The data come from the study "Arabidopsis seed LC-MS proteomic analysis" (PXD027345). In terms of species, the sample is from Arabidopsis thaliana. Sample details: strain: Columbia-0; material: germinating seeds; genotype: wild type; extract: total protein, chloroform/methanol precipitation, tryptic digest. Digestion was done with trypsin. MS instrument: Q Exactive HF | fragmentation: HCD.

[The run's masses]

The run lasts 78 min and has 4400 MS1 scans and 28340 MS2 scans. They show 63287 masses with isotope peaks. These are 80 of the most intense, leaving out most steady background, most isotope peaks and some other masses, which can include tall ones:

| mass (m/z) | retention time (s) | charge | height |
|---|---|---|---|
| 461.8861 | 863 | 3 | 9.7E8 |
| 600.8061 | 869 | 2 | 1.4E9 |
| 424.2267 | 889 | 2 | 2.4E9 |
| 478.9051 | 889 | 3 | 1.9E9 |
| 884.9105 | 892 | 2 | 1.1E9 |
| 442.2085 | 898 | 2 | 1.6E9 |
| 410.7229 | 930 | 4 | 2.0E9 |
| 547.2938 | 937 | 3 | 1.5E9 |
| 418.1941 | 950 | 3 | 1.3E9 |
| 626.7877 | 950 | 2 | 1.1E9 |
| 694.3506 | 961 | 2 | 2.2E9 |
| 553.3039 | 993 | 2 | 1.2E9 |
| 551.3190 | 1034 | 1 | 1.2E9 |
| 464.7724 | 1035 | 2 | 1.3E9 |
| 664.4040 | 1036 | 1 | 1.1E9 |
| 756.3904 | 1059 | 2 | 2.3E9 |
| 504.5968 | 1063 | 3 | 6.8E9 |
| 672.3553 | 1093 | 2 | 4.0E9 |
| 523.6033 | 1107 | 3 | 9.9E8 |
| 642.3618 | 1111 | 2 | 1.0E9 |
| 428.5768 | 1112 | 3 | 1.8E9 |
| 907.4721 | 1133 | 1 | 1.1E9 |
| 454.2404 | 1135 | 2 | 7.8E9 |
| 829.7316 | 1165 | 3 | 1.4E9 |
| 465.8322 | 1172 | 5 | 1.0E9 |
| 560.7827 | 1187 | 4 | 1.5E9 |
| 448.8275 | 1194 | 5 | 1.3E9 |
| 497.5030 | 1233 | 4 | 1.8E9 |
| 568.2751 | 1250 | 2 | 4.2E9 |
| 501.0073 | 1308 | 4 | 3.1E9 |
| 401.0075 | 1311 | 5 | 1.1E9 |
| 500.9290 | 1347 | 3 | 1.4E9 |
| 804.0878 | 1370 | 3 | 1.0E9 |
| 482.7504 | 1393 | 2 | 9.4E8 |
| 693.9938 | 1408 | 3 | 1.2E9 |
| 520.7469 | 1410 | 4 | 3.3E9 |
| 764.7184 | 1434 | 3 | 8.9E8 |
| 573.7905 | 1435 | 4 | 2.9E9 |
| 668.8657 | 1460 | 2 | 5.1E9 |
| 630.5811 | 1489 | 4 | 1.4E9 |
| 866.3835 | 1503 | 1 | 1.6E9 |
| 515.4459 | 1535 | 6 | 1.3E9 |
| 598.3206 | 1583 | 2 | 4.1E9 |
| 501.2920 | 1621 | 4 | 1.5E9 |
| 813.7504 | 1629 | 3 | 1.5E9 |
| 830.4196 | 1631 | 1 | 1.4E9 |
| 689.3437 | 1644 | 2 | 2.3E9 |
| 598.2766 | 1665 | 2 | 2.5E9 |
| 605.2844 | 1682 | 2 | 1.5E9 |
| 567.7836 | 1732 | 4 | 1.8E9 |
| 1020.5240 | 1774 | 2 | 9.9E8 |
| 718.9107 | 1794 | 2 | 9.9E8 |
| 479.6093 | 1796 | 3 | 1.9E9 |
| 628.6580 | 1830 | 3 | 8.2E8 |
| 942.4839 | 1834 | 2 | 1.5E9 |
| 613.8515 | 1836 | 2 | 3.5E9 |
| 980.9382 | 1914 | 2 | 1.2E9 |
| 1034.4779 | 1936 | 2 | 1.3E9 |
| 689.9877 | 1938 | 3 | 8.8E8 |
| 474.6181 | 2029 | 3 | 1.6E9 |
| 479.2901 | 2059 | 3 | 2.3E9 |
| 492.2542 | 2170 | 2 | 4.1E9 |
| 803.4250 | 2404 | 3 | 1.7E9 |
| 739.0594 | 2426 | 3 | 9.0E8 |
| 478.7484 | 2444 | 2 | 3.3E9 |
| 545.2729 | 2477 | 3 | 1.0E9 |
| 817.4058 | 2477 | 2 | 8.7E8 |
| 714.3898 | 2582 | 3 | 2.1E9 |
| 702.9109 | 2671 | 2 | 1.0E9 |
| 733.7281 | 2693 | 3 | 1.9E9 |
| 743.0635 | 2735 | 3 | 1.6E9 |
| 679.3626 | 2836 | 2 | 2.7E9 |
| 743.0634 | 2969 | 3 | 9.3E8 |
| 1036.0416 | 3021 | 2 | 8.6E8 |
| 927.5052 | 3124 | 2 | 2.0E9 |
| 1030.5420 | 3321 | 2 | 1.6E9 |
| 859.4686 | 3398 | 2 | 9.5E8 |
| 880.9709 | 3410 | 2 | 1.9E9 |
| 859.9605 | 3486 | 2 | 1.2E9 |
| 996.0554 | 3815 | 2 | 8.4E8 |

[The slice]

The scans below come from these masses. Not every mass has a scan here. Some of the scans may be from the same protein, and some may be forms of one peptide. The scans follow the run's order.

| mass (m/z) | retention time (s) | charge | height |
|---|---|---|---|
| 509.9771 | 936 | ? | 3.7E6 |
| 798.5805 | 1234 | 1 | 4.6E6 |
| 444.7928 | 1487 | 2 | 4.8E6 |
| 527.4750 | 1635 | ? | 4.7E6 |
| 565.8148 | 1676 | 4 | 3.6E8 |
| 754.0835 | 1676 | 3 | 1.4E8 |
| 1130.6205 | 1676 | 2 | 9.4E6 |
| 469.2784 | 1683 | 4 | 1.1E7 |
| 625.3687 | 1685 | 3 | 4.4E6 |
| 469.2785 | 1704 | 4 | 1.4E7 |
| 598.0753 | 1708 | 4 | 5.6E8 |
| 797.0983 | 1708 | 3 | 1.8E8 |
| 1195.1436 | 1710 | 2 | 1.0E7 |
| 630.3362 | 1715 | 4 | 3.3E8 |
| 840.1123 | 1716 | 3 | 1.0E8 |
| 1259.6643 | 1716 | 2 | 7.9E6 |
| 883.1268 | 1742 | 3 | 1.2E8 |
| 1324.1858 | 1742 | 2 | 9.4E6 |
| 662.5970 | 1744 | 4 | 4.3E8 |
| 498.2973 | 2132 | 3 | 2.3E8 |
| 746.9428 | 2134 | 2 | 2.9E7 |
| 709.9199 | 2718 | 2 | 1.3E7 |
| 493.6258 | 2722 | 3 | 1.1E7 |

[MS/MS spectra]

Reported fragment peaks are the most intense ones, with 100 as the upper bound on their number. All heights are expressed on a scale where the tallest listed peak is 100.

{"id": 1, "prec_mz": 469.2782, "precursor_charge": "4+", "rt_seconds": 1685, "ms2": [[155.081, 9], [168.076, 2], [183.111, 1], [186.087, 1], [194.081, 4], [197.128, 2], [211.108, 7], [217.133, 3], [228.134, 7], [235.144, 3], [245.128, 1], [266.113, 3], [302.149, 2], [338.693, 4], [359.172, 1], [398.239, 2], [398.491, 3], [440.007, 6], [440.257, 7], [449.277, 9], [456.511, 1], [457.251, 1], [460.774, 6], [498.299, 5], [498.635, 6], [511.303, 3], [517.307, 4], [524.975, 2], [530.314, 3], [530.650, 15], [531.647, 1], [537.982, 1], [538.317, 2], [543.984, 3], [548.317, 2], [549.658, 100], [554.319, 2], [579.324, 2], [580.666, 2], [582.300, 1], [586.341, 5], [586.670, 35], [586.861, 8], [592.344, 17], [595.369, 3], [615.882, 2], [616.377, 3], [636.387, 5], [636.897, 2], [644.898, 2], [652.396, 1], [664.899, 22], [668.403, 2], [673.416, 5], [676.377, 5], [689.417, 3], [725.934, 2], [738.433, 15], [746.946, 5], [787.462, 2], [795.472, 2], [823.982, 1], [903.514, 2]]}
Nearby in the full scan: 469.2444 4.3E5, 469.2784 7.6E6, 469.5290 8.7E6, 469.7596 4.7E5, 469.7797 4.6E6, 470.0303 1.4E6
Assignments: 457.251 (y4) | 460.774 (y8²⁺) | 595.369 (y10²⁺ +IR) | 644.898 (y11²⁺ +V) | 673.416 (y12²⁺ +G) | 449.277 (y12³⁺) | 746.946 (y13²⁺ +F) | 498.299 (y13³⁺) | 795.472 (y14²⁺ +P) | 530.650 (y14³⁺) | 398.239 (y14⁴⁺) | 823.982 (y15²⁺ +G) | 549.658 (y15³⁺) | 592.344 (y16³⁺ +Q) | 228.134 (b2 +VQ) | 903.514 (y8-NH3) | 530.314 (y9-NH3²⁺) | 636.387 (y11-NH3²⁺) | 664.899 (y12-NH3²⁺) | 738.433 (y13-NH3²⁺) | 211.108 (b2-NH3) | 155.081 (int. GP) | 186.087 (int. QG) | 217.133 (int. PF-CO) | 245.128 (int. PF) | 302.149 (int. GPF) | 359.172 (int. GPFG) | 398.491 (y14⁴⁺ iso1) | 498.635 (y13³⁺ iso1)
Candidate peptides: {"VQGPFGVIRPPLRGQRP": "very high"}
Source protein: 12S seed storage protein CRA1 (CRA1, P15455)

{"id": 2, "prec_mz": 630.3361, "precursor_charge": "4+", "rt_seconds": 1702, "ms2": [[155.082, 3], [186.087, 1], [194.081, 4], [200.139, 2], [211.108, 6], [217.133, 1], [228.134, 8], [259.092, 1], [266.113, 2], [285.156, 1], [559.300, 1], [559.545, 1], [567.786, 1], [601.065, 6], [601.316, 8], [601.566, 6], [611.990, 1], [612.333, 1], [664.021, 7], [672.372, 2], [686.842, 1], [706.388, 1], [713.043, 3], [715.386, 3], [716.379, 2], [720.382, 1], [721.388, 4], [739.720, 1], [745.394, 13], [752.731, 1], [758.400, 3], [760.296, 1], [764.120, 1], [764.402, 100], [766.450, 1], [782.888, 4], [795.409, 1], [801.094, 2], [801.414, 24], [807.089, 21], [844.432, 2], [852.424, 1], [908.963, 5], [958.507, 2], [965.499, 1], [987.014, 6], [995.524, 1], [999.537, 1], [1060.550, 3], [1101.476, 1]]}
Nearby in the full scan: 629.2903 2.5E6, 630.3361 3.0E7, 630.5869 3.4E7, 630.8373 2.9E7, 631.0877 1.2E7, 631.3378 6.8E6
Compared with scan 1, this peptide measures about 644.23 Da heavier. The peaks in common include that scan's b2. Moved by the same mass, divided by the ion's charge: scan 1's y4 to 1101.476 (y9 here), y8²⁺ to 782.888 (y13²⁺ here), y12²⁺ to 995.524 (y17²⁺ here), y12³⁺ to 664.021 (y17³⁺ here), y13³⁺ to 713.043 (y18³⁺ here).
Assignments: 760.296 (y6) | 1101.476 (y9 +GQR) | 782.888 (y13²⁺) | 611.990 (y15³⁺ +IR) | 995.524 (y17²⁺ +GV) | 664.021 (y17³⁺) | 713.043 (y18³⁺ +F) | 745.394 (y19³⁺ +P) | 559.300 (y19⁴⁺) | 764.402 (y20³⁺ +G) | 807.089 (y21³⁺ +Q) | 228.134 (b2 +VQ) | 285.156 (b3 +G) | 259.092 (y2-H2O) | 852.424 (y14-NH3²⁺) | 908.963 (y15-NH3²⁺) | 958.507 (y16-NH3²⁺) | 987.014 (y17-NH3²⁺) | 1060.550 (y18-NH3²⁺) | 211.108 (b2-NH3) | 200.139 (a2) | 155.082 (int. GP) | 186.087 (int. QG) | 559.545 (y19⁴⁺ iso1)
Candidate peptides: {"VQGPFGVIRPPLRGQRPQEEEE": "high"}
Source protein: 12S seed storage protein CRA1 (CRA1, P15455)

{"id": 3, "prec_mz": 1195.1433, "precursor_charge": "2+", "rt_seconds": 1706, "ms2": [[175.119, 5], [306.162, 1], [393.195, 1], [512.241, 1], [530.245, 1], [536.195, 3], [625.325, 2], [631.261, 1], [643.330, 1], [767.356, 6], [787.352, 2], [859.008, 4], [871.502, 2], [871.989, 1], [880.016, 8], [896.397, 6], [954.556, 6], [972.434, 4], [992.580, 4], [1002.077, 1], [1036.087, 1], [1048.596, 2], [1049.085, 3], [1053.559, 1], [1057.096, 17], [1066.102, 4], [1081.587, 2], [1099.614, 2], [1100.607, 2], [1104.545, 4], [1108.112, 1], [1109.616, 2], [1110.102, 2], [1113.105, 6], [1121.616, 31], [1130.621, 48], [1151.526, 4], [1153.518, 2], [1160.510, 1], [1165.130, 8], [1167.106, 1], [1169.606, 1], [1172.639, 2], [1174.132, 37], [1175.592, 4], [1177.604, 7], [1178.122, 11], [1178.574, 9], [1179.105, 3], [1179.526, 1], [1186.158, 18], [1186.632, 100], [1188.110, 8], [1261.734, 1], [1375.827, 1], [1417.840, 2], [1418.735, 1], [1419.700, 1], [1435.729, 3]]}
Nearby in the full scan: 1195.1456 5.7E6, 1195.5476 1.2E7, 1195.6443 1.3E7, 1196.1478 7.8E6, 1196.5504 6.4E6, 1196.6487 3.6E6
Assignments: 631.261 (y5) | 787.352 (y6 +R) | 972.434 (y8 +GQ) | 1435.729 (y12) | 1081.587 (y19²⁺) | 954.556 (b9) | 1261.734 (b12 +PPL) | 1417.840 (b13 +R) | 880.016 (b16²⁺ +GQR) | 992.580 (b18²⁺ +PQ) | 1057.096 (b19²⁺ +E) | 1121.616 (b20²⁺ +E) | 512.241 (b5-NH3) | 871.502 (b16-NH3²⁺) | 1048.596 (b19-NH3²⁺) | 1113.105 (b20-NH3²⁺) | 1186.158 (parent-H2O²⁺) | 1186.632 (parent-NH3²⁺)
Candidate peptides: {"VQGPFGVIRPPLRGQRPQEEE": "high"}
Source protein: 12S seed storage protein CRA1 (CRA1, P15455)

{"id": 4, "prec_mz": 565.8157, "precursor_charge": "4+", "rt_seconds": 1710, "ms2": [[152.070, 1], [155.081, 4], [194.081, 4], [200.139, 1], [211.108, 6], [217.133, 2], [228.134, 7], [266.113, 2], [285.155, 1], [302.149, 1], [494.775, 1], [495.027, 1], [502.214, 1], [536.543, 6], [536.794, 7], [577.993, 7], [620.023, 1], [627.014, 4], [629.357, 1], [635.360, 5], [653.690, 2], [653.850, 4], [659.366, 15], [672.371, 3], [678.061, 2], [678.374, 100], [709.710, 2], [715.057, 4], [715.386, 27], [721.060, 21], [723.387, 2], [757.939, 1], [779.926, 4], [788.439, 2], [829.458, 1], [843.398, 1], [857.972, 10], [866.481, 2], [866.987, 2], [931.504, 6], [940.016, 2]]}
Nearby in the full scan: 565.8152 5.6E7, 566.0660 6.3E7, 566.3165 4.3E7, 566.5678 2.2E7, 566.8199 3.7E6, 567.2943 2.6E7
Against scan 2, this peptide measures about 258.08 Da lighter. Shared peaks include that scan's b2 and b3. Moved by the same mass, divided by the ion's charge: scan 2's y6 to 502.214 (y4 here), y9 to 843.398 (y7 here), y13²⁺ to 653.850 (y11²⁺ here), y17²⁺ to 866.481 (y15²⁺ here), y17³⁺ to 577.993 (y15³⁺ here).
Assignments: 502.214 (y4) | 843.398 (y7 +GQR) | 653.850 (y11²⁺) | 788.439 (y13²⁺ +IR) | 866.481 (y15²⁺ +GV) | 577.993 (y15³⁺) | 940.016 (y16²⁺ +F) | 627.014 (y16³⁺) | 659.366 (y17³⁺ +P) | 494.775 (y17⁴⁺) | 678.374 (y18³⁺ +G) | 721.060 (y19³⁺ +Q) | 228.134 (b2 +VQ) | 285.155 (b3 +G) | 723.387 (y12-NH3²⁺) | 779.926 (y13-NH3²⁺) | 829.458 (y14-NH3²⁺) | 857.972 (y15-NH3²⁺) | 931.504 (y16-NH3²⁺) | 211.108 (b2-NH3) | 200.139 (a2) | 155.081 (int. GP) | 302.149 (int. GPF) | 495.027 (y17⁴⁺ iso1) | 866.987 (y15²⁺ iso1)
Candidate peptides: {"VQGPFGVIRPPLRGQRPQEE": "high"}
Source protein: 12S seed storage protein CRA1 (CRA1, P15455)

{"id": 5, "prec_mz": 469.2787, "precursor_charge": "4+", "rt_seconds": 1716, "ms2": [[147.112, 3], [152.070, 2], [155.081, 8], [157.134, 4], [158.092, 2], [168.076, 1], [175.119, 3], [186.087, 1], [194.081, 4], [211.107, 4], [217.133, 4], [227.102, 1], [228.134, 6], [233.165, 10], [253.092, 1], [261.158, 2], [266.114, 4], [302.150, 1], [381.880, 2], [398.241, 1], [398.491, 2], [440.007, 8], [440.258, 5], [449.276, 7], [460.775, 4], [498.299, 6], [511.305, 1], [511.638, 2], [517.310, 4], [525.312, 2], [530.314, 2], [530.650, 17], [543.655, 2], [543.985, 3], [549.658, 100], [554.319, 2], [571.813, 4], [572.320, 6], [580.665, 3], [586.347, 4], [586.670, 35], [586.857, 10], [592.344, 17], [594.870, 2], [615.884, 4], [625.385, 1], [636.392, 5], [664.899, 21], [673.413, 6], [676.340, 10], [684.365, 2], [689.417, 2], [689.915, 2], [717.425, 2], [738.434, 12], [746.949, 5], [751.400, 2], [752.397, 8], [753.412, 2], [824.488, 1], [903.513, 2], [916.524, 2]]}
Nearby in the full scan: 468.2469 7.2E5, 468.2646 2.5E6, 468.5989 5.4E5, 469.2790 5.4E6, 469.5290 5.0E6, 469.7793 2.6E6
The same precursor as scan 1. Shared peaks include scan 1's y12²⁺, y12³⁺, y13²⁺, y13³⁺, y14³⁺, y14⁴⁺, y15³⁺ and y16³⁺.
Assignments: 460.775 (y8²⁺) | 673.413 (y12²⁺) | 449.276 (y12³⁺) | 746.949 (y13²⁺ +F) | 498.299 (y13³⁺) | 530.650 (y14³⁺ +P) | 398.241 (y14⁴⁺) | 549.658 (y15³⁺ +G) | 592.344 (y16³⁺ +Q) | 228.134 (b2 +VQ) | 903.513 (y8-NH3) | 530.314 (y9-NH3²⁺) | 586.857 (y10-NH3²⁺) | 636.392 (y11-NH3²⁺) | 664.899 (y12-NH3²⁺) | 738.434 (y13-NH3²⁺) | 211.107 (b2-NH3) | 155.081 (int. GP) | 158.092 (int. QG-CO) | 186.087 (int. QG) | 302.150 (int. GPF) | 398.491 (y14⁴⁺ iso1)
Candidate peptides: {"VQGPFGVIRPPLRGQRP": "high"}
Source protein: 12S seed storage protein CRA1 (CRA1, P15455)

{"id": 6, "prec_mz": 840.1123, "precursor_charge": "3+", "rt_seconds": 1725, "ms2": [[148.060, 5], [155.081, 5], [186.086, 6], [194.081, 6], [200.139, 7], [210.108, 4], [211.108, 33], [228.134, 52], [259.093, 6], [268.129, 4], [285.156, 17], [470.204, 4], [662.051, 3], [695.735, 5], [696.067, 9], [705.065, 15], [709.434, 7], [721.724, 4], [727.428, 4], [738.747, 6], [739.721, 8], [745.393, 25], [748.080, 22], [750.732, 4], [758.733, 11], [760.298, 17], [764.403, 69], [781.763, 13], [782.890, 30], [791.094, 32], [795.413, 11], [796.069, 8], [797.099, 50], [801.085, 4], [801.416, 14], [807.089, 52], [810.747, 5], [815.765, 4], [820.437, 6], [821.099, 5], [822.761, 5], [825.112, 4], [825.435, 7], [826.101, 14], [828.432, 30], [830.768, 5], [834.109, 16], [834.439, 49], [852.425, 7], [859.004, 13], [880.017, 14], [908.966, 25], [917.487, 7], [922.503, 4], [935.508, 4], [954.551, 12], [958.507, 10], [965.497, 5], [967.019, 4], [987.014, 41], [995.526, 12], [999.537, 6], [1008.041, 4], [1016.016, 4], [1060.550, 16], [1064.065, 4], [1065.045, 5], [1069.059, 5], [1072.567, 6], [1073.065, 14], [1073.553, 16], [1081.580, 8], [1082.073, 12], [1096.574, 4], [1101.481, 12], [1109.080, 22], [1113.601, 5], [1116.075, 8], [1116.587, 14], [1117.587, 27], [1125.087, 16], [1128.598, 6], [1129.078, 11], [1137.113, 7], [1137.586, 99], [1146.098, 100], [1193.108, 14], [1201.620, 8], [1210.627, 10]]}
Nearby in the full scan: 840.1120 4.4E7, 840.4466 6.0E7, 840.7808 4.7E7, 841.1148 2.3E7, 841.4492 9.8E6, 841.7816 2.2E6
Same neutral mass as scan 2, in a different charge state and at about the same time. Shared peaks include that scan's b3, y6, y9, y13²⁺, y17²⁺, y19³⁺, y20³⁺ and y21³⁺.
Assignments: 148.060 (y1 +E) | 760.298 (y6) | 1101.481 (y9 +GQR) | 782.890 (y13²⁺) | 917.487 (y15²⁺ +IR) | 967.019 (y16²⁺ +V) | 995.526 (y17²⁺ +G) | 1069.059 (y18²⁺ +F) | 1117.587 (y19²⁺ +P) | 745.393 (y19³⁺) | 1146.098 (y20²⁺ +G) | 764.403 (y20³⁺) | 807.089 (y21³⁺ +Q) | 228.134 (b2 +VQ) | 285.156 (b3 +G) | 954.551 (b9) | 880.017 (b16²⁺) | 259.093 (y2-H2O) | 852.425 (y14-NH3²⁺) | 908.966 (y15-NH3²⁺) | 958.507 (y16-NH3²⁺) | 987.014 (y17-NH3²⁺) | 1060.550 (y18-NH3²⁺) | 1109.080 (y19-NH3²⁺) | 1137.586 (y20-NH3²⁺) | 1201.620 (y21-NH3²⁺) | 211.108 (b2-NH3) | 268.129 (b3-NH3) | 200.139 (a2) | 834.109 (parent-H2O³⁺) | 834.439 (parent-NH3³⁺) | 155.081 (int. GP) | 186.086 (int. QG)
Candidate peptides: {"VQGPFGVIRPPLRGQRPQEEEE": "high"}
Source protein: 12S seed storage protein CRA1 (CRA1, P15455)

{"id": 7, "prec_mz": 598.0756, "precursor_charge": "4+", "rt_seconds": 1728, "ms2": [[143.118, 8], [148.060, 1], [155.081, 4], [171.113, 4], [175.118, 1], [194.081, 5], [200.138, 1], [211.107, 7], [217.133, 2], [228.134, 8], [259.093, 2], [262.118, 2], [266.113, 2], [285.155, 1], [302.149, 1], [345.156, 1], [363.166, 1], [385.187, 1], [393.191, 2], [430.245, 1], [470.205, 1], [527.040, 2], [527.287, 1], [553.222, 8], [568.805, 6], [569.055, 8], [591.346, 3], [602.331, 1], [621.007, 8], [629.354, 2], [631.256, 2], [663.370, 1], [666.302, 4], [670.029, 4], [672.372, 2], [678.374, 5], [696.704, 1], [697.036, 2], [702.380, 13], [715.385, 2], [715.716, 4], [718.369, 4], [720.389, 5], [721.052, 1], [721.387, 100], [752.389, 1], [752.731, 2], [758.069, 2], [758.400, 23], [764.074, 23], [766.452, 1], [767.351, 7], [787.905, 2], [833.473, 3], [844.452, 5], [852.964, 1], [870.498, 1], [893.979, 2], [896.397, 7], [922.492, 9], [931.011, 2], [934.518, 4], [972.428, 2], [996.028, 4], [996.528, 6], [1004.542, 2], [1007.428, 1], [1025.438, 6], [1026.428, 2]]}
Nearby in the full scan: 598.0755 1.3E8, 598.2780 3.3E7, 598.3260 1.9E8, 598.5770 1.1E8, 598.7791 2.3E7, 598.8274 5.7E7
Relative to scan 4, this peptide measures about 129.04 Da heavier. Recurring here: scan 4's b2 and b3. Shifted by that mass, divided by the ion's charge: that scan's y4 to 631.256 (y5 here), y7 to 972.428 (y8 here), y11²⁺ to 718.369 (y12²⁺ here), y13²⁺ to 852.964 (y14²⁺ here), y15²⁺ to 931.011 (y16²⁺ here).
Assignments: 148.060 (y1 +E) | 631.256 (y5) | 972.428 (y8 +GQR) | 718.369 (y12²⁺) | 852.964 (y14²⁺ +IR) | 931.011 (y16²⁺ +GV) | 621.007 (y16³⁺) | 1004.542 (y17²⁺ +F) | 670.029 (y17³⁺) | 702.380 (y18³⁺ +P) | 527.040 (y18⁴⁺) | 721.387 (y19³⁺ +G) | 764.074 (y20³⁺ +Q) | 228.134 (b2 +VQ) | 285.155 (b3 +G) | 259.093 (y2-H2O) | 787.905 (y13-NH3²⁺) | 844.452 (y14-NH3²⁺) | 893.979 (y15-NH3²⁺) | 922.492 (y16-NH3²⁺) | 996.028 (y17-NH3²⁺) | 211.107 (b2-NH3) | 200.138 (a2) | 155.081 (int. GP) | 302.149 (int. GPF) | 527.287 (y18⁴⁺ iso1) | 996.528 (y17-NH3²⁺ iso1)
Candidate peptides: {"VQGPFGVIRPPLRGQRPQEEE": "very high"}
Source protein: 12S seed storage protein CRA1 (CRA1, P15455)

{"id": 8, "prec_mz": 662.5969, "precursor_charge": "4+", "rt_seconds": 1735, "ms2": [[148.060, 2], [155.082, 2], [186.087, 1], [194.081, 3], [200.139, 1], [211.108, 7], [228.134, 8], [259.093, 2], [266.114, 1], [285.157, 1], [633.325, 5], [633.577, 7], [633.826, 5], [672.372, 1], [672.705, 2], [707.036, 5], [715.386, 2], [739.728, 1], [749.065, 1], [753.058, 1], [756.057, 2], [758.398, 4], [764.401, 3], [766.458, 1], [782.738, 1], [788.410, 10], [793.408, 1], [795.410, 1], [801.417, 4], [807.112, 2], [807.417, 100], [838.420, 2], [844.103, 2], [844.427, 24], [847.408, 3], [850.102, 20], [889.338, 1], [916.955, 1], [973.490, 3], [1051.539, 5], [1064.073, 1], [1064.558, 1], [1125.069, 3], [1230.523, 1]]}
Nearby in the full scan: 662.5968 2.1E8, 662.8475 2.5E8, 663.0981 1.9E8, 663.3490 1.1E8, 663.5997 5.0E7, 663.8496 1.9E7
Against scan 2, the neutral mass is about 129.04 Da heavier. The peaks in common include scan 2's b2 and b3. Shifted by that mass, divided by the ion's charge: that scan's y6 to 889.338 (y7 here), y9 to 1230.523 (y10 here), y13²⁺ to 847.408 (y14²⁺ here), y17³⁺ to 707.036 (y18³⁺ here), y18³⁺ to 756.057 (y19³⁺ here).
Assignments: 148.060 (y1 +E) | 889.338 (y7) | 1230.523 (y10 +GQR) | 847.408 (y14²⁺) | 707.036 (y18³⁺) | 756.057 (y19³⁺ +F) | 788.410 (y20³⁺ +P) | 807.417 (y21³⁺ +G) | 850.102 (y22³⁺ +Q) | 228.134 (b2 +VQ) | 285.157 (b3 +G) | 259.093 (y2-H2O) | 916.955 (y15-NH3²⁺) | 973.490 (y16-NH3²⁺) | 1051.539 (y18-NH3²⁺) | 1125.069 (y19-NH3²⁺) | 211.108 (b2-NH3) | 200.139 (a2) | 155.082 (int. GP) | 186.087 (int. QG)
Candidate peptides: {"VQGPFGVIRPPLRGQRPQEEEEE": "high"}
Source protein: 12S seed storage protein CRA1 (CRA1, P15455)

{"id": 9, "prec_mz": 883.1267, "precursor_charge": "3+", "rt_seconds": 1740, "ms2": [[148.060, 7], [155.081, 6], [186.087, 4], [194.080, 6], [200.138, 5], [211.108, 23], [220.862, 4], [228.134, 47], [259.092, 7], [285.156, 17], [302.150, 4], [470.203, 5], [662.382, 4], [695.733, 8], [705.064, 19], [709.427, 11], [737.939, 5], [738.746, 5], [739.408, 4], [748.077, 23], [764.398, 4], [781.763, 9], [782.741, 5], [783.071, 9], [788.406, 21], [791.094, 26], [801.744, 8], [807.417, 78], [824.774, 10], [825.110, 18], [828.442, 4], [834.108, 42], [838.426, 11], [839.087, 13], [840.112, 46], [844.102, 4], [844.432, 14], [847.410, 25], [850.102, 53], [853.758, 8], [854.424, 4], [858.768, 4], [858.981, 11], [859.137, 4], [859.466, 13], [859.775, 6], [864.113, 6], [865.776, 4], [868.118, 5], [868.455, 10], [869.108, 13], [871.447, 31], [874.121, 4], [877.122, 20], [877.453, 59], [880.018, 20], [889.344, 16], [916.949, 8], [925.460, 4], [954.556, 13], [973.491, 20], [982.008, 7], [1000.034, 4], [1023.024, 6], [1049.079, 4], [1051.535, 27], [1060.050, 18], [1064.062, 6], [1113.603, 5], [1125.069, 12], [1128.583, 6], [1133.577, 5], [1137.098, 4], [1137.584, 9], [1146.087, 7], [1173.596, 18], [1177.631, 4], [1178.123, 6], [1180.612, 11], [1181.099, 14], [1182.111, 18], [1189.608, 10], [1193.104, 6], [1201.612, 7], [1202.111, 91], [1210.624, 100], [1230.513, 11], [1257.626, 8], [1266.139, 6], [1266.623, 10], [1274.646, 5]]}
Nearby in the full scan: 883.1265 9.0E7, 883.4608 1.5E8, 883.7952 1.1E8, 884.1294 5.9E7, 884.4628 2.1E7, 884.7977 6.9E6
Same neutral mass as scan 8, in a different charge state and at about the same time. The peaks in common include that scan's b3, y1, y7, y10, y14²⁺, y20³⁺, y21³⁺ and y22³⁺.
Assignments: 148.060 (y1 +E) | 889.344 (y7) | 1230.513 (y10 +GQR) | 847.410 (y14²⁺) | 925.460 (y15²⁺ +R) | 982.008 (y16²⁺ +I) | 1060.050 (y18²⁺ +GV) | 1133.577 (y19²⁺ +F) | 1182.111 (y20²⁺ +P) | 788.406 (y20³⁺) | 1210.624 (y21²⁺ +G) | 807.417 (y21³⁺) | 1274.646 (y22²⁺ +Q) | 850.102 (y22³⁺) | 228.134 (b2 +VQ) | 285.156 (b3 +G) | 954.556 (b9) | 709.427 (b13²⁺) | 737.939 (b14²⁺ +G) | 880.018 (b16²⁺ +QR) | 259.092 (y2-H2O) | 916.949 (y15-NH3²⁺) | 973.491 (y16-NH3²⁺) | 1023.024 (y17-NH3²⁺) | 1051.535 (y18-NH3²⁺) | 1125.069 (y19-NH3²⁺) | 1173.596 (y20-NH3²⁺) | 1201.612 (y21-H2O²⁺) | 1202.111 (y21-NH3²⁺) | 1266.139 (y22-NH3²⁺) | 211.108 (b2-NH3) | 1177.631 (b21-NH3²⁺) | 200.138 (a2) | 877.122 (parent-H2O³⁺) | 877.453 (parent-NH3³⁺) | 155.081 (int. GP) | 186.087 (int. QG) | 302.150 (int. GPF) | 1178.123 (b21-NH3²⁺ iso1)
Candidate peptides: {"VQGPFGVIRPPLRGQRPQEEEEE": "very high"}
Source protein: 12S seed storage protein CRA1 (CRA1, P15455)

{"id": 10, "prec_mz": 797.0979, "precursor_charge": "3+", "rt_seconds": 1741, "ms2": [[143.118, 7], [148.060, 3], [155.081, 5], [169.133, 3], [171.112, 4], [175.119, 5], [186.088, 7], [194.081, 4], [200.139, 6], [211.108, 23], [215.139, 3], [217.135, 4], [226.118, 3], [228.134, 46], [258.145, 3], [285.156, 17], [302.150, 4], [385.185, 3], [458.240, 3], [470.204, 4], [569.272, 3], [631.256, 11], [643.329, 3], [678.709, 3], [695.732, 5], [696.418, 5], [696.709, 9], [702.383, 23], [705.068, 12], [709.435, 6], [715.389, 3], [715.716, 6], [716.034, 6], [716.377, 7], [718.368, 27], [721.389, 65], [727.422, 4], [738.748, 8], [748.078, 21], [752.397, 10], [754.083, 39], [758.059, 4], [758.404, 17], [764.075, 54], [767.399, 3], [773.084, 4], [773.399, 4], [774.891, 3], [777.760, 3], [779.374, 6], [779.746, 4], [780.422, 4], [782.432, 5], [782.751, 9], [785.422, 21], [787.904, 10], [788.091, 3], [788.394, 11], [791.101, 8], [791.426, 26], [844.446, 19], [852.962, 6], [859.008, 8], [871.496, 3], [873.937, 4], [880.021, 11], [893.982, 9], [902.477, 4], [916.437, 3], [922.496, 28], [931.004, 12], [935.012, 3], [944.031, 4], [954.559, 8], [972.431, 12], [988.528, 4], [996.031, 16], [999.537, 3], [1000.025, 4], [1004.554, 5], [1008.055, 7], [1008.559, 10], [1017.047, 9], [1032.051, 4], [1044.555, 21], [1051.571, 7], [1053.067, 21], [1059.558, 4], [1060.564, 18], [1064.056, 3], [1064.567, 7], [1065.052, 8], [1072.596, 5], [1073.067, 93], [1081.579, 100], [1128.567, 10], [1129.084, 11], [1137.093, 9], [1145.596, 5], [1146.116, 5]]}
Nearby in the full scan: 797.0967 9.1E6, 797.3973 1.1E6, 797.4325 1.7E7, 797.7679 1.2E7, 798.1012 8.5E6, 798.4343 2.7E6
The same neutral mass as scan 3, in a different charge state. The peaks in common include that scan's b9, b16²⁺, y5, y8 and y19²⁺.
Assignments: 148.060 (y1 +E) | 631.256 (y5) | 972.431 (y8 +GQR) | 718.368 (y12²⁺) | 852.962 (y14²⁺ +IR) | 931.004 (y16²⁺ +GV) | 1004.554 (y17²⁺ +F) | 1053.067 (y18²⁺ +P) | 702.383 (y18³⁺) | 1081.579 (y19²⁺ +G) | 721.389 (y19³⁺) | 1145.596 (y20²⁺ +Q) | 764.075 (y20³⁺) | 228.134 (b2 +VQ) | 285.156 (b3 +G) | 954.559 (b9) | 709.435 (b13²⁺) | 880.021 (b16²⁺ +GQR) | 385.185 (y6-H2O²⁺) | 787.904 (y13-NH3²⁺) | 844.446 (y14-NH3²⁺) | 893.982 (y15-NH3²⁺) | 922.496 (y16-NH3²⁺) | 996.031 (y17-NH3²⁺) | 1044.555 (y18-NH3²⁺) | 1073.067 (y19-NH3²⁺) | 1137.093 (y20-NH3²⁺) | 211.108 (b2-NH3) | 569.272 (b6-NH3) | 871.496 (b16-NH3²⁺) | 200.139 (a2) | 791.101 (parent-H2O³⁺) | 791.426 (parent-NH3³⁺) | 155.081 (int. GP) | 186.088 (int. QG) | 226.118 (int. PQ) | 302.150 (int. GPF)
Candidate peptides: {"VQGPFGVIRPPLRGQRPQEEE": "very high"}
Source protein: 12S seed storage protein CRA1 (CRA1, P15455)

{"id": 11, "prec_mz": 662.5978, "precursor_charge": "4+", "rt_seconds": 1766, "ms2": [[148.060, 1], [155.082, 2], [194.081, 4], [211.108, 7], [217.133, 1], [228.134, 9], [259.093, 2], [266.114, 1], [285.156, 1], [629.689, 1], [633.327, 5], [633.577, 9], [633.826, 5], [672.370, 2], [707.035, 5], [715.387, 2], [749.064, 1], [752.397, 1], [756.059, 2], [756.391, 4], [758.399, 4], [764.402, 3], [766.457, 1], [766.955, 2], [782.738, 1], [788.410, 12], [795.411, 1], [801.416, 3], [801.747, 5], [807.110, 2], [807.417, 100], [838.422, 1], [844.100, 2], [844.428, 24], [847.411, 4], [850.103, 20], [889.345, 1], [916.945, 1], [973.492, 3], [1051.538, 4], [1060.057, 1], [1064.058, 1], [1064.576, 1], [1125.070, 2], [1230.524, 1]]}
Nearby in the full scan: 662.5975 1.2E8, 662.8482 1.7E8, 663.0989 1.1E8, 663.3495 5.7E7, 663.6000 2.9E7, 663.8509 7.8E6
The same precursor as scan 8. Shared peaks include that scan's y7, y10, y14²⁺, y18³⁺, y19³⁺, y20³⁺, y21³⁺ and y22³⁺.
Assignments: 148.060 (y1 +E) | 889.345 (y7) | 1230.524 (y10 +GQR) | 847.411 (y14²⁺) | 1060.057 (y18²⁺) | 707.035 (y18³⁺) | 756.059 (y19³⁺ +F) | 788.410 (y20³⁺ +P) | 807.417 (y21³⁺ +G) | 850.103 (y22³⁺ +Q) | 228.134 (b2 +VQ) | 285.156 (b3 +G) | 259.093 (y2-H2O) | 916.945 (y15-NH3²⁺) | 973.492 (y16-NH3²⁺) | 1051.538 (y18-NH3²⁺) | 1125.070 (y19-NH3²⁺) | 211.108 (b2-NH3) | 155.082 (int. GP) | 756.391 (y19³⁺ iso1)
Candidate peptides: {"VQGPFGVIRPPLRGQRPQEEEEE": "high"}
Source protein: 12S seed storage protein CRA1 (CRA1, P15455)

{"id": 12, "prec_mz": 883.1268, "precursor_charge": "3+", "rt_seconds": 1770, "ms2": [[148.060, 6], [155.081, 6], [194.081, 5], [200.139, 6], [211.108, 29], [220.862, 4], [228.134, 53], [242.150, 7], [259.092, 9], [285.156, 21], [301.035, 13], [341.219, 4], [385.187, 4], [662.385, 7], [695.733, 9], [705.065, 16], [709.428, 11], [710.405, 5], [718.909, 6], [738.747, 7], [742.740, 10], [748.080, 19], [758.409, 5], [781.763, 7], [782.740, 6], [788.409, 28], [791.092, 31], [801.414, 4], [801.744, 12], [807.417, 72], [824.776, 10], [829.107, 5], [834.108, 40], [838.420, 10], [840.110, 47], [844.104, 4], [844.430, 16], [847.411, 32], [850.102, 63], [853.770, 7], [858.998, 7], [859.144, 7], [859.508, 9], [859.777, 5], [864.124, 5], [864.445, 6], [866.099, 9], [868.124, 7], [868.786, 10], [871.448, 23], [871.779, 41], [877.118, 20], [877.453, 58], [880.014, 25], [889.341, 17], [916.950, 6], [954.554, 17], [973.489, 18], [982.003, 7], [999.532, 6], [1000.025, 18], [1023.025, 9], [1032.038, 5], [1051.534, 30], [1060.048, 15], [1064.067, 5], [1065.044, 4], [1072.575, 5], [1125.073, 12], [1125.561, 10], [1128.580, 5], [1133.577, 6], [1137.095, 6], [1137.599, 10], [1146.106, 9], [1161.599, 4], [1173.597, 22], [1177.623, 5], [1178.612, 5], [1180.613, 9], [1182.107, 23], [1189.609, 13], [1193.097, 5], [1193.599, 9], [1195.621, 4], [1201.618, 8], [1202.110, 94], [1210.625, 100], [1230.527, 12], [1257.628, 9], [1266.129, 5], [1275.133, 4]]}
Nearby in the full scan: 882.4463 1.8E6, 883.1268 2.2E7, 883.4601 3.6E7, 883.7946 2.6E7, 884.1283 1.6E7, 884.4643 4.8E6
Same neutral mass as scan 8, in a different charge state. Recurring here: that scan's b3, y1, y7, y10, y14²⁺, y20³⁺, y21³⁺ and y22³⁺.
Assignments: 148.060 (y1 +E) | 889.341 (y7) | 1230.527 (y10 +GQR) | 847.411 (y14²⁺) | 982.003 (y16²⁺ +IR) | 1060.048 (y18²⁺ +GV) | 1133.577 (y19²⁺ +F) | 1182.107 (y20²⁺ +P) | 788.409 (y20³⁺) | 1210.625 (y21²⁺ +G) | 807.417 (y21³⁺) | 850.102 (y22³⁺ +Q) | 228.134 (b2 +VQ) | 285.156 (b3 +G) | 954.554 (b9) | 709.428 (b13²⁺) | 880.014 (b16²⁺ +GQR) | 259.092 (y2-H2O) | 916.950 (y15-NH3²⁺) | 973.489 (y16-NH3²⁺) | 1023.025 (y17-NH3²⁺) | 1051.534 (y18-NH3²⁺) | 1125.073 (y19-NH3²⁺) | 1173.597 (y20-NH3²⁺) | 1201.618 (y21-H2O²⁺) | 1202.110 (y21-NH3²⁺) | 1266.129 (y22-NH3²⁺) | 211.108 (b2-NH3) | 1177.623 (b21-NH3²⁺) | 200.139 (a2) | 877.118 (parent-H2O³⁺) | 877.453 (parent-NH3³⁺) | 155.081 (int. GP)
Candidate peptides: {"VQGPFGVIRPPLRGQRPQEEEEE": "high"}
Source protein: 12S seed storage protein CRA1 (CRA1, P15455)

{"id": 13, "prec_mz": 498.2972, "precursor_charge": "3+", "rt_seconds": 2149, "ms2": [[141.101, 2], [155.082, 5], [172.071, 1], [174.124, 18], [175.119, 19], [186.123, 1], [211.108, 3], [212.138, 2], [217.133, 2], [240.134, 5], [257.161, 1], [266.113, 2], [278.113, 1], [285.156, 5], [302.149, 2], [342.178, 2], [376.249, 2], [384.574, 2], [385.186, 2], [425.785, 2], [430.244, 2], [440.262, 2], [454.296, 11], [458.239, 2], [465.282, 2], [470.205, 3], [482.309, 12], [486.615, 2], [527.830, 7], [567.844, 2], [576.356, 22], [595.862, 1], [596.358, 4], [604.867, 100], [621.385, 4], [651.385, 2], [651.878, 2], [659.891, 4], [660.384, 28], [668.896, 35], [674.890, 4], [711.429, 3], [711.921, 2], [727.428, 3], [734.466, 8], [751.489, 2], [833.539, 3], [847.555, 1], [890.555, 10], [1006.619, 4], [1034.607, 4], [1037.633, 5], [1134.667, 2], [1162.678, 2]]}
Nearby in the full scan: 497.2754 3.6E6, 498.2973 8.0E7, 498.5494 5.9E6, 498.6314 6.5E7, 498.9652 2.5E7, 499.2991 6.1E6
Assignments: 175.119 (y1 +R) | 482.309 (y4 +PPL) | 751.489 (y6 +IR) | 376.249 (y6²⁺) | 425.785 (y7²⁺ +V) | 454.296 (y8²⁺ +G) | 527.830 (y9²⁺ +F) | 576.356 (y10²⁺ +P) | 384.574 (y10³⁺) | 604.867 (y11²⁺ +G) | 668.896 (y12²⁺ +Q) | 285.156 (b2 +[Carbamidomethyl]-VQ) | 342.178 (b3 +G) | 659.891 (b12²⁺) | 465.282 (y4-NH3) | 621.385 (y5-NH3) | 734.466 (y6-NH3) | 833.539 (y7-NH3) | 890.555 (y8-NH3) | 1037.633 (y9-NH3) | 567.844 (y10-NH3²⁺) | 596.358 (y11-NH3²⁺) | 660.384 (y12-NH3²⁺) | 257.161 (a2) | 155.082 (int. GP) | 302.149 (int. GPF)
Candidate peptides: {"[Carbamidomethyl]-VQGPFGVIRPPLR": "high"}
Source protein: 12S seed storage protein CRA1 (CRA1, P15455)

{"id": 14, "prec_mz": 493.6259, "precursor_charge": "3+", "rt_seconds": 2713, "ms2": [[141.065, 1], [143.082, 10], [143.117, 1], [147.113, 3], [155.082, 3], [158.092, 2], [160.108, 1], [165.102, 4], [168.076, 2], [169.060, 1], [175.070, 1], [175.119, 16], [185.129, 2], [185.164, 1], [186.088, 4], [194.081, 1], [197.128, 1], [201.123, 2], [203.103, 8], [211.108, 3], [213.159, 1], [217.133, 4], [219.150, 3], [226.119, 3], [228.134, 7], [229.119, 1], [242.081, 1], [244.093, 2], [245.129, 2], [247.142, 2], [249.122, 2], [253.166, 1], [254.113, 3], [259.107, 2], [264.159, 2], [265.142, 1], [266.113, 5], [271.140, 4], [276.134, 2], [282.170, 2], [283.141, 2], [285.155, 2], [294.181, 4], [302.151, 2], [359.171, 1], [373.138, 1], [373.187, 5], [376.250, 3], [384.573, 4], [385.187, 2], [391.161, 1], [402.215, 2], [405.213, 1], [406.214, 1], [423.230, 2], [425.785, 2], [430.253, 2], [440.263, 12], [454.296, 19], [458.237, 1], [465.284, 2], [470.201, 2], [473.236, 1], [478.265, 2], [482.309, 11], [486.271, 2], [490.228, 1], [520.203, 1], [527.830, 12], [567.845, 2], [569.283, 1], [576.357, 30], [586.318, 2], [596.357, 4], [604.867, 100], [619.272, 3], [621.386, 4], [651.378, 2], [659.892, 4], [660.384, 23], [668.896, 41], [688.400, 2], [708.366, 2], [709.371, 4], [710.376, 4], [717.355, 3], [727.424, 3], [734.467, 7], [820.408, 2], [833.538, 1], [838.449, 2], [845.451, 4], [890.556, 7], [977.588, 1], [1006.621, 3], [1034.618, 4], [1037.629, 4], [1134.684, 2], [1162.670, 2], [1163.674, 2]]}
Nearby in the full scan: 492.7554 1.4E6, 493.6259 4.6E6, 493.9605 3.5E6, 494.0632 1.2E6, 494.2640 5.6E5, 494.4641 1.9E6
Against scan 13, this peptide measures about 14.01 Da lighter. The peaks in common include that scan's y6²⁺, y7²⁺, y8²⁺, y9²⁺, y10²⁺, y10³⁺, y11²⁺ and y12²⁺. Shifted by that mass: scan 13's b2 to 271.140.
Assignments: 175.119 (y1 +R) | 482.309 (y4 +PPL) | 376.250 (y6²⁺ +IR) | 425.785 (y7²⁺ +V) | 454.296 (y8²⁺ +G) | 527.830 (y9²⁺ +F) | 576.357 (y10²⁺ +P) | 384.573 (y10³⁺) | 604.867 (y11²⁺ +G) | 668.896 (y12²⁺ +Q) | 143.082 (b1 +[Carbamyl]-V) | 271.140 (b2 +Q) | 158.092 (y1-NH3) | 465.284 (y4-NH3) | 621.386 (y5-NH3) | 734.467 (y6-NH3) | 833.538 (y7-NH3) | 890.556 (y8-NH3) | 1037.629 (y9-NH3) | 1134.684 (y10-NH3) | 567.845 (y10-NH3²⁺) | 596.357 (y11-NH3²⁺) | 660.384 (y12-NH3²⁺) | 254.113 (b2-NH3) | 155.082 (int. GP) | 185.164 (int. VI-CO) | 186.088 (int. QG) | 213.159 (int. VI) | 217.133 (int. PF-CO) | 245.129 (int. PF) | 283.141 (int. QGP) | 302.151 (int. GPF) | 359.171 (int. GPFG)
Candidate peptides: {"[Carbamyl]-VQGPFGVIRPPLR": "high"}
Source protein: 12S seed storage protein CRA1 (CRA1, P15455)

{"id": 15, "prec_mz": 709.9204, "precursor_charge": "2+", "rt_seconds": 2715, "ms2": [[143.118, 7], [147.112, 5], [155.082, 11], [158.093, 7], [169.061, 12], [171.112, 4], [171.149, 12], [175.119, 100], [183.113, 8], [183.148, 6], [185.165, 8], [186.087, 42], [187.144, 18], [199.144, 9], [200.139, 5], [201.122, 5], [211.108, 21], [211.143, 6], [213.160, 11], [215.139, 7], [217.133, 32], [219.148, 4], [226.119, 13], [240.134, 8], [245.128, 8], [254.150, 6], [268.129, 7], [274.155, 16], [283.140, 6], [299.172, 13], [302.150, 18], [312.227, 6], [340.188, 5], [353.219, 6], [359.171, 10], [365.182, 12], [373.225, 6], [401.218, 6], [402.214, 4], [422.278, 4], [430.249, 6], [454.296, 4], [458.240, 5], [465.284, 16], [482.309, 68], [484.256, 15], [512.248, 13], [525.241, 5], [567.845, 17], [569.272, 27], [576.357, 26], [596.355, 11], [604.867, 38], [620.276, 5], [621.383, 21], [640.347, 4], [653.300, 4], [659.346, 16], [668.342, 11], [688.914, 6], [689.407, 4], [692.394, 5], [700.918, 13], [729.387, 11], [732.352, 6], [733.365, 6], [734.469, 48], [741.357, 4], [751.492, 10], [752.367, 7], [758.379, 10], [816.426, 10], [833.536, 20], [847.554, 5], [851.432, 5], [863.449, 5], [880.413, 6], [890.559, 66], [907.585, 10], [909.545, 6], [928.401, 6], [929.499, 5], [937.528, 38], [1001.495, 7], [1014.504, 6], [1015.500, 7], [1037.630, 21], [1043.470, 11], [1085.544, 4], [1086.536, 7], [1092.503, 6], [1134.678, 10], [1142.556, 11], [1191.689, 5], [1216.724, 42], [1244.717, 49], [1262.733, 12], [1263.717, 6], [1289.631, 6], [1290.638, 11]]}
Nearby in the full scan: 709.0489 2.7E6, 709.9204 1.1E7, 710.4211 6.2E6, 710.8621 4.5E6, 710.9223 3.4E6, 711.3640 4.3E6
Compared with scan 13, the neutral mass is about 74.04 Da lighter. Recurring here: that scan's y1, y4, y6, y8²⁺, y10²⁺ and y11²⁺. Moved by the same mass: that scan's b2 to 211.108, b3 to 268.129.
Assignments: 175.119 (y1 +R) | 482.309 (y4 +PPL) | 751.492 (y6 +IR) | 907.585 (y8 +GV) | 454.296 (y8²⁺) | 576.357 (y10²⁺ +PF) | 604.867 (y11²⁺ +G) | 211.108 (b2 +VQ[Ammonia-loss]) | 268.129 (b3 +G) | 365.182 (b4 +P) | 512.248 (b5 +F) | 569.272 (b6 +G) | 668.342 (b7 +V) | 937.528 (b9 +IR) | 1244.717 (b12 +PPL) | 158.093 (y1-NH3) | 465.284 (y4-NH3) | 621.383 (y5-NH3) | 734.469 (y6-NH3) | 833.536 (y7-NH3) | 890.559 (y8-NH3) | 1037.630 (y9-NH3) | 1134.678 (y10-NH3) | 567.845 (y10-NH3²⁺) | 596.355 (y11-NH3²⁺) | 183.113 (a2) | 240.134 (a3) | 484.256 (a5) | 640.347 (a7) | 1216.724 (a12) | 700.918 (parent-H2O²⁺) | 155.082 (int. GP) | 169.061 (int. Q[Ammonia-loss]G) | 183.148 (int. PL-CO) | 185.165 (int. VI-CO) | 211.143 (int. PL) | 213.160 (int. VI) | 217.133 (int. PF-CO) | 245.128 (int. PF) | 302.150 (int. GPF) | 359.171 (int. GPFG) | 401.218 (int. PFGV)
Candidate peptides: {"VQ[Ammonia-loss]GPFGVIRPPLR": "moderate"}
Source protein: 12S seed storage protein CRA1 (CRA1, P15455), if the peptide is right

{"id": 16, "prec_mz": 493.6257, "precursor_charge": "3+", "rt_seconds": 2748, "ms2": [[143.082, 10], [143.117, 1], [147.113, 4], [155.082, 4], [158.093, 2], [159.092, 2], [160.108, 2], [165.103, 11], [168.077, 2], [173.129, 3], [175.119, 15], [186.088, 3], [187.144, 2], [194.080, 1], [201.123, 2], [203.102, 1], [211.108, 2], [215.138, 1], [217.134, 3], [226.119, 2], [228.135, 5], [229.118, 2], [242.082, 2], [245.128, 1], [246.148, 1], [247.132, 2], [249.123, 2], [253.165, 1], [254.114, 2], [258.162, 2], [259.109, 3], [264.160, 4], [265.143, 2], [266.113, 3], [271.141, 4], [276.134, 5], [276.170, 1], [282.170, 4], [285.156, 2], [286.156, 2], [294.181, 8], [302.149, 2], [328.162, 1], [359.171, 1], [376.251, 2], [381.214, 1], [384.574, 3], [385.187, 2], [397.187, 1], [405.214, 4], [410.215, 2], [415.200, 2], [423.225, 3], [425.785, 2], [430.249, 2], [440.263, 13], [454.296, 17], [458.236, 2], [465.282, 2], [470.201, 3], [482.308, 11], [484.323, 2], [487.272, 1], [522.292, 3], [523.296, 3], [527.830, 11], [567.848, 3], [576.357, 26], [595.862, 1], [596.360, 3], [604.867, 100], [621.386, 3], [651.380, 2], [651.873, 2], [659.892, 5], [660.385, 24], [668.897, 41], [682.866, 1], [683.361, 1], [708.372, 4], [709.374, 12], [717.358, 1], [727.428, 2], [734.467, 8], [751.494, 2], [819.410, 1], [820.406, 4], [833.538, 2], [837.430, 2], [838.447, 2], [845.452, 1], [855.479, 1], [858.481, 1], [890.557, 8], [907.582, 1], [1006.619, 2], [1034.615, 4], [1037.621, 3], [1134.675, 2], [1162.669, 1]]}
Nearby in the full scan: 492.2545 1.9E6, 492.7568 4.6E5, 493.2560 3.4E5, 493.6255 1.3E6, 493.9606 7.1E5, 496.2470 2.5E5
The same precursor as scan 14. The peaks in common include that scan's y6²⁺, y7²⁺, y8²⁺, y9²⁺, y10²⁺, y10³⁺, y11²⁺ and y12²⁺.
Assignments: 175.119 (y1 +R) | 482.308 (y4 +PPL) | 751.494 (y6 +IR) | 376.251 (y6²⁺) | 425.785 (y7²⁺ +V) | 907.582 (y8 +G) | 454.296 (y8²⁺) | 527.830 (y9²⁺ +F) | 576.357 (y10²⁺ +P) | 384.574 (y10³⁺) | 604.867 (y11²⁺ +G) | 668.897 (y12²⁺ +Q) | 143.082 (b1 +[Carbamyl]-V) | 271.141 (b2 +Q) | 328.162 (b3 +G) | 158.093 (y1-NH3) | 465.282 (y4-NH3) | 621.386 (y5-NH3) | 734.467 (y6-NH3) | 833.538 (y7-NH3) | 890.557 (y8-NH3) | 1037.621 (y9-NH3) | 1134.675 (y10-NH3) | 567.848 (y10-NH3²⁺) | 596.360 (y11-NH3²⁺) | 660.385 (y12-NH3²⁺) | 254.114 (b2-NH3) | 155.082 (int. GP) | 186.088 (int. QG) | 217.134 (int. PF-CO) | 245.128 (int. PF) | 302.149 (int. GPF) | 359.171 (int. GPFG)
Candidate peptides: {"[Carbamyl]-VQGPFGVIRPPLR": "high"}
Source protein: 12S seed storage protein CRA1 (CRA1, P15455)

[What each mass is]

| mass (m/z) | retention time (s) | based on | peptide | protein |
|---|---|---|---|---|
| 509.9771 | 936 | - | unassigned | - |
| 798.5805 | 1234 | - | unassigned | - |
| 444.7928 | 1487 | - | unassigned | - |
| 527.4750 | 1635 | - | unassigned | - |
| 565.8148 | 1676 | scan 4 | VQGPFGVIRPPLRGQRPQEE | CRA1 |
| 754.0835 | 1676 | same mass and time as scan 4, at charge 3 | VQGPFGVIRPPLRGQRPQEE | CRA1 |
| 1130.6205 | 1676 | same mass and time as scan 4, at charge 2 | VQGPFGVIRPPLRGQRPQEE | CRA1 |
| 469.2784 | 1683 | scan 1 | VQGPFGVIRPPLRGQRP | CRA1 |
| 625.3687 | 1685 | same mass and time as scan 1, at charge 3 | VQGPFGVIRPPLRGQRP | CRA1 |
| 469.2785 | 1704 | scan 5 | VQGPFGVIRPPLRGQRP | CRA1 |
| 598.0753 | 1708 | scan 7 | VQGPFGVIRPPLRGQRPQEEE | CRA1 |
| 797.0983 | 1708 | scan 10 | VQGPFGVIRPPLRGQRPQEEE | CRA1 |
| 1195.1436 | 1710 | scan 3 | VQGPFGVIRPPLRGQRPQEEE | CRA1 |
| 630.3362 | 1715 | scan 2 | VQGPFGVIRPPLRGQRPQEEEE | CRA1 |
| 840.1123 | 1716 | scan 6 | VQGPFGVIRPPLRGQRPQEEEE | CRA1 |
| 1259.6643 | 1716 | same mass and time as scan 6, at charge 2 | VQGPFGVIRPPLRGQRPQEEEE | CRA1 |
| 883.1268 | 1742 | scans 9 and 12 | VQGPFGVIRPPLRGQRPQEEEEE | CRA1 |
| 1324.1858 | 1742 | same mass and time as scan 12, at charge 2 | VQGPFGVIRPPLRGQRPQEEEEE | CRA1 |
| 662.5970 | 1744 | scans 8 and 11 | VQGPFGVIRPPLRGQRPQEEEEE | CRA1 |
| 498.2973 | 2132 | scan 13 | [Carbamidomethyl]-VQGPFGVIRPPLR | CRA1 |
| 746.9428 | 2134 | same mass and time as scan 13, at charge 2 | [Carbamidomethyl]-VQGPFGVIRPPLR | CRA1 |
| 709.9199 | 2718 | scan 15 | VQ[Ammonia-loss]GPFGVIRPPLR (uncertain) | CRA1, if the peptide is right |
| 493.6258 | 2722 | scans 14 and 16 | [Carbamyl]-VQGPFGVIRPPLR | CRA1 |

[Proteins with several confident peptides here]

- Scans 1, 2, 3, 4, 5, 6, 7, 8, 9, 10, 11, 12, 13, 14 and 16: 6 peptides of 12S seed storage protein CRA1 (CRA1, P15455). These scans cover residues 251-273 of its 472 residues. Scan 15 may belong here too.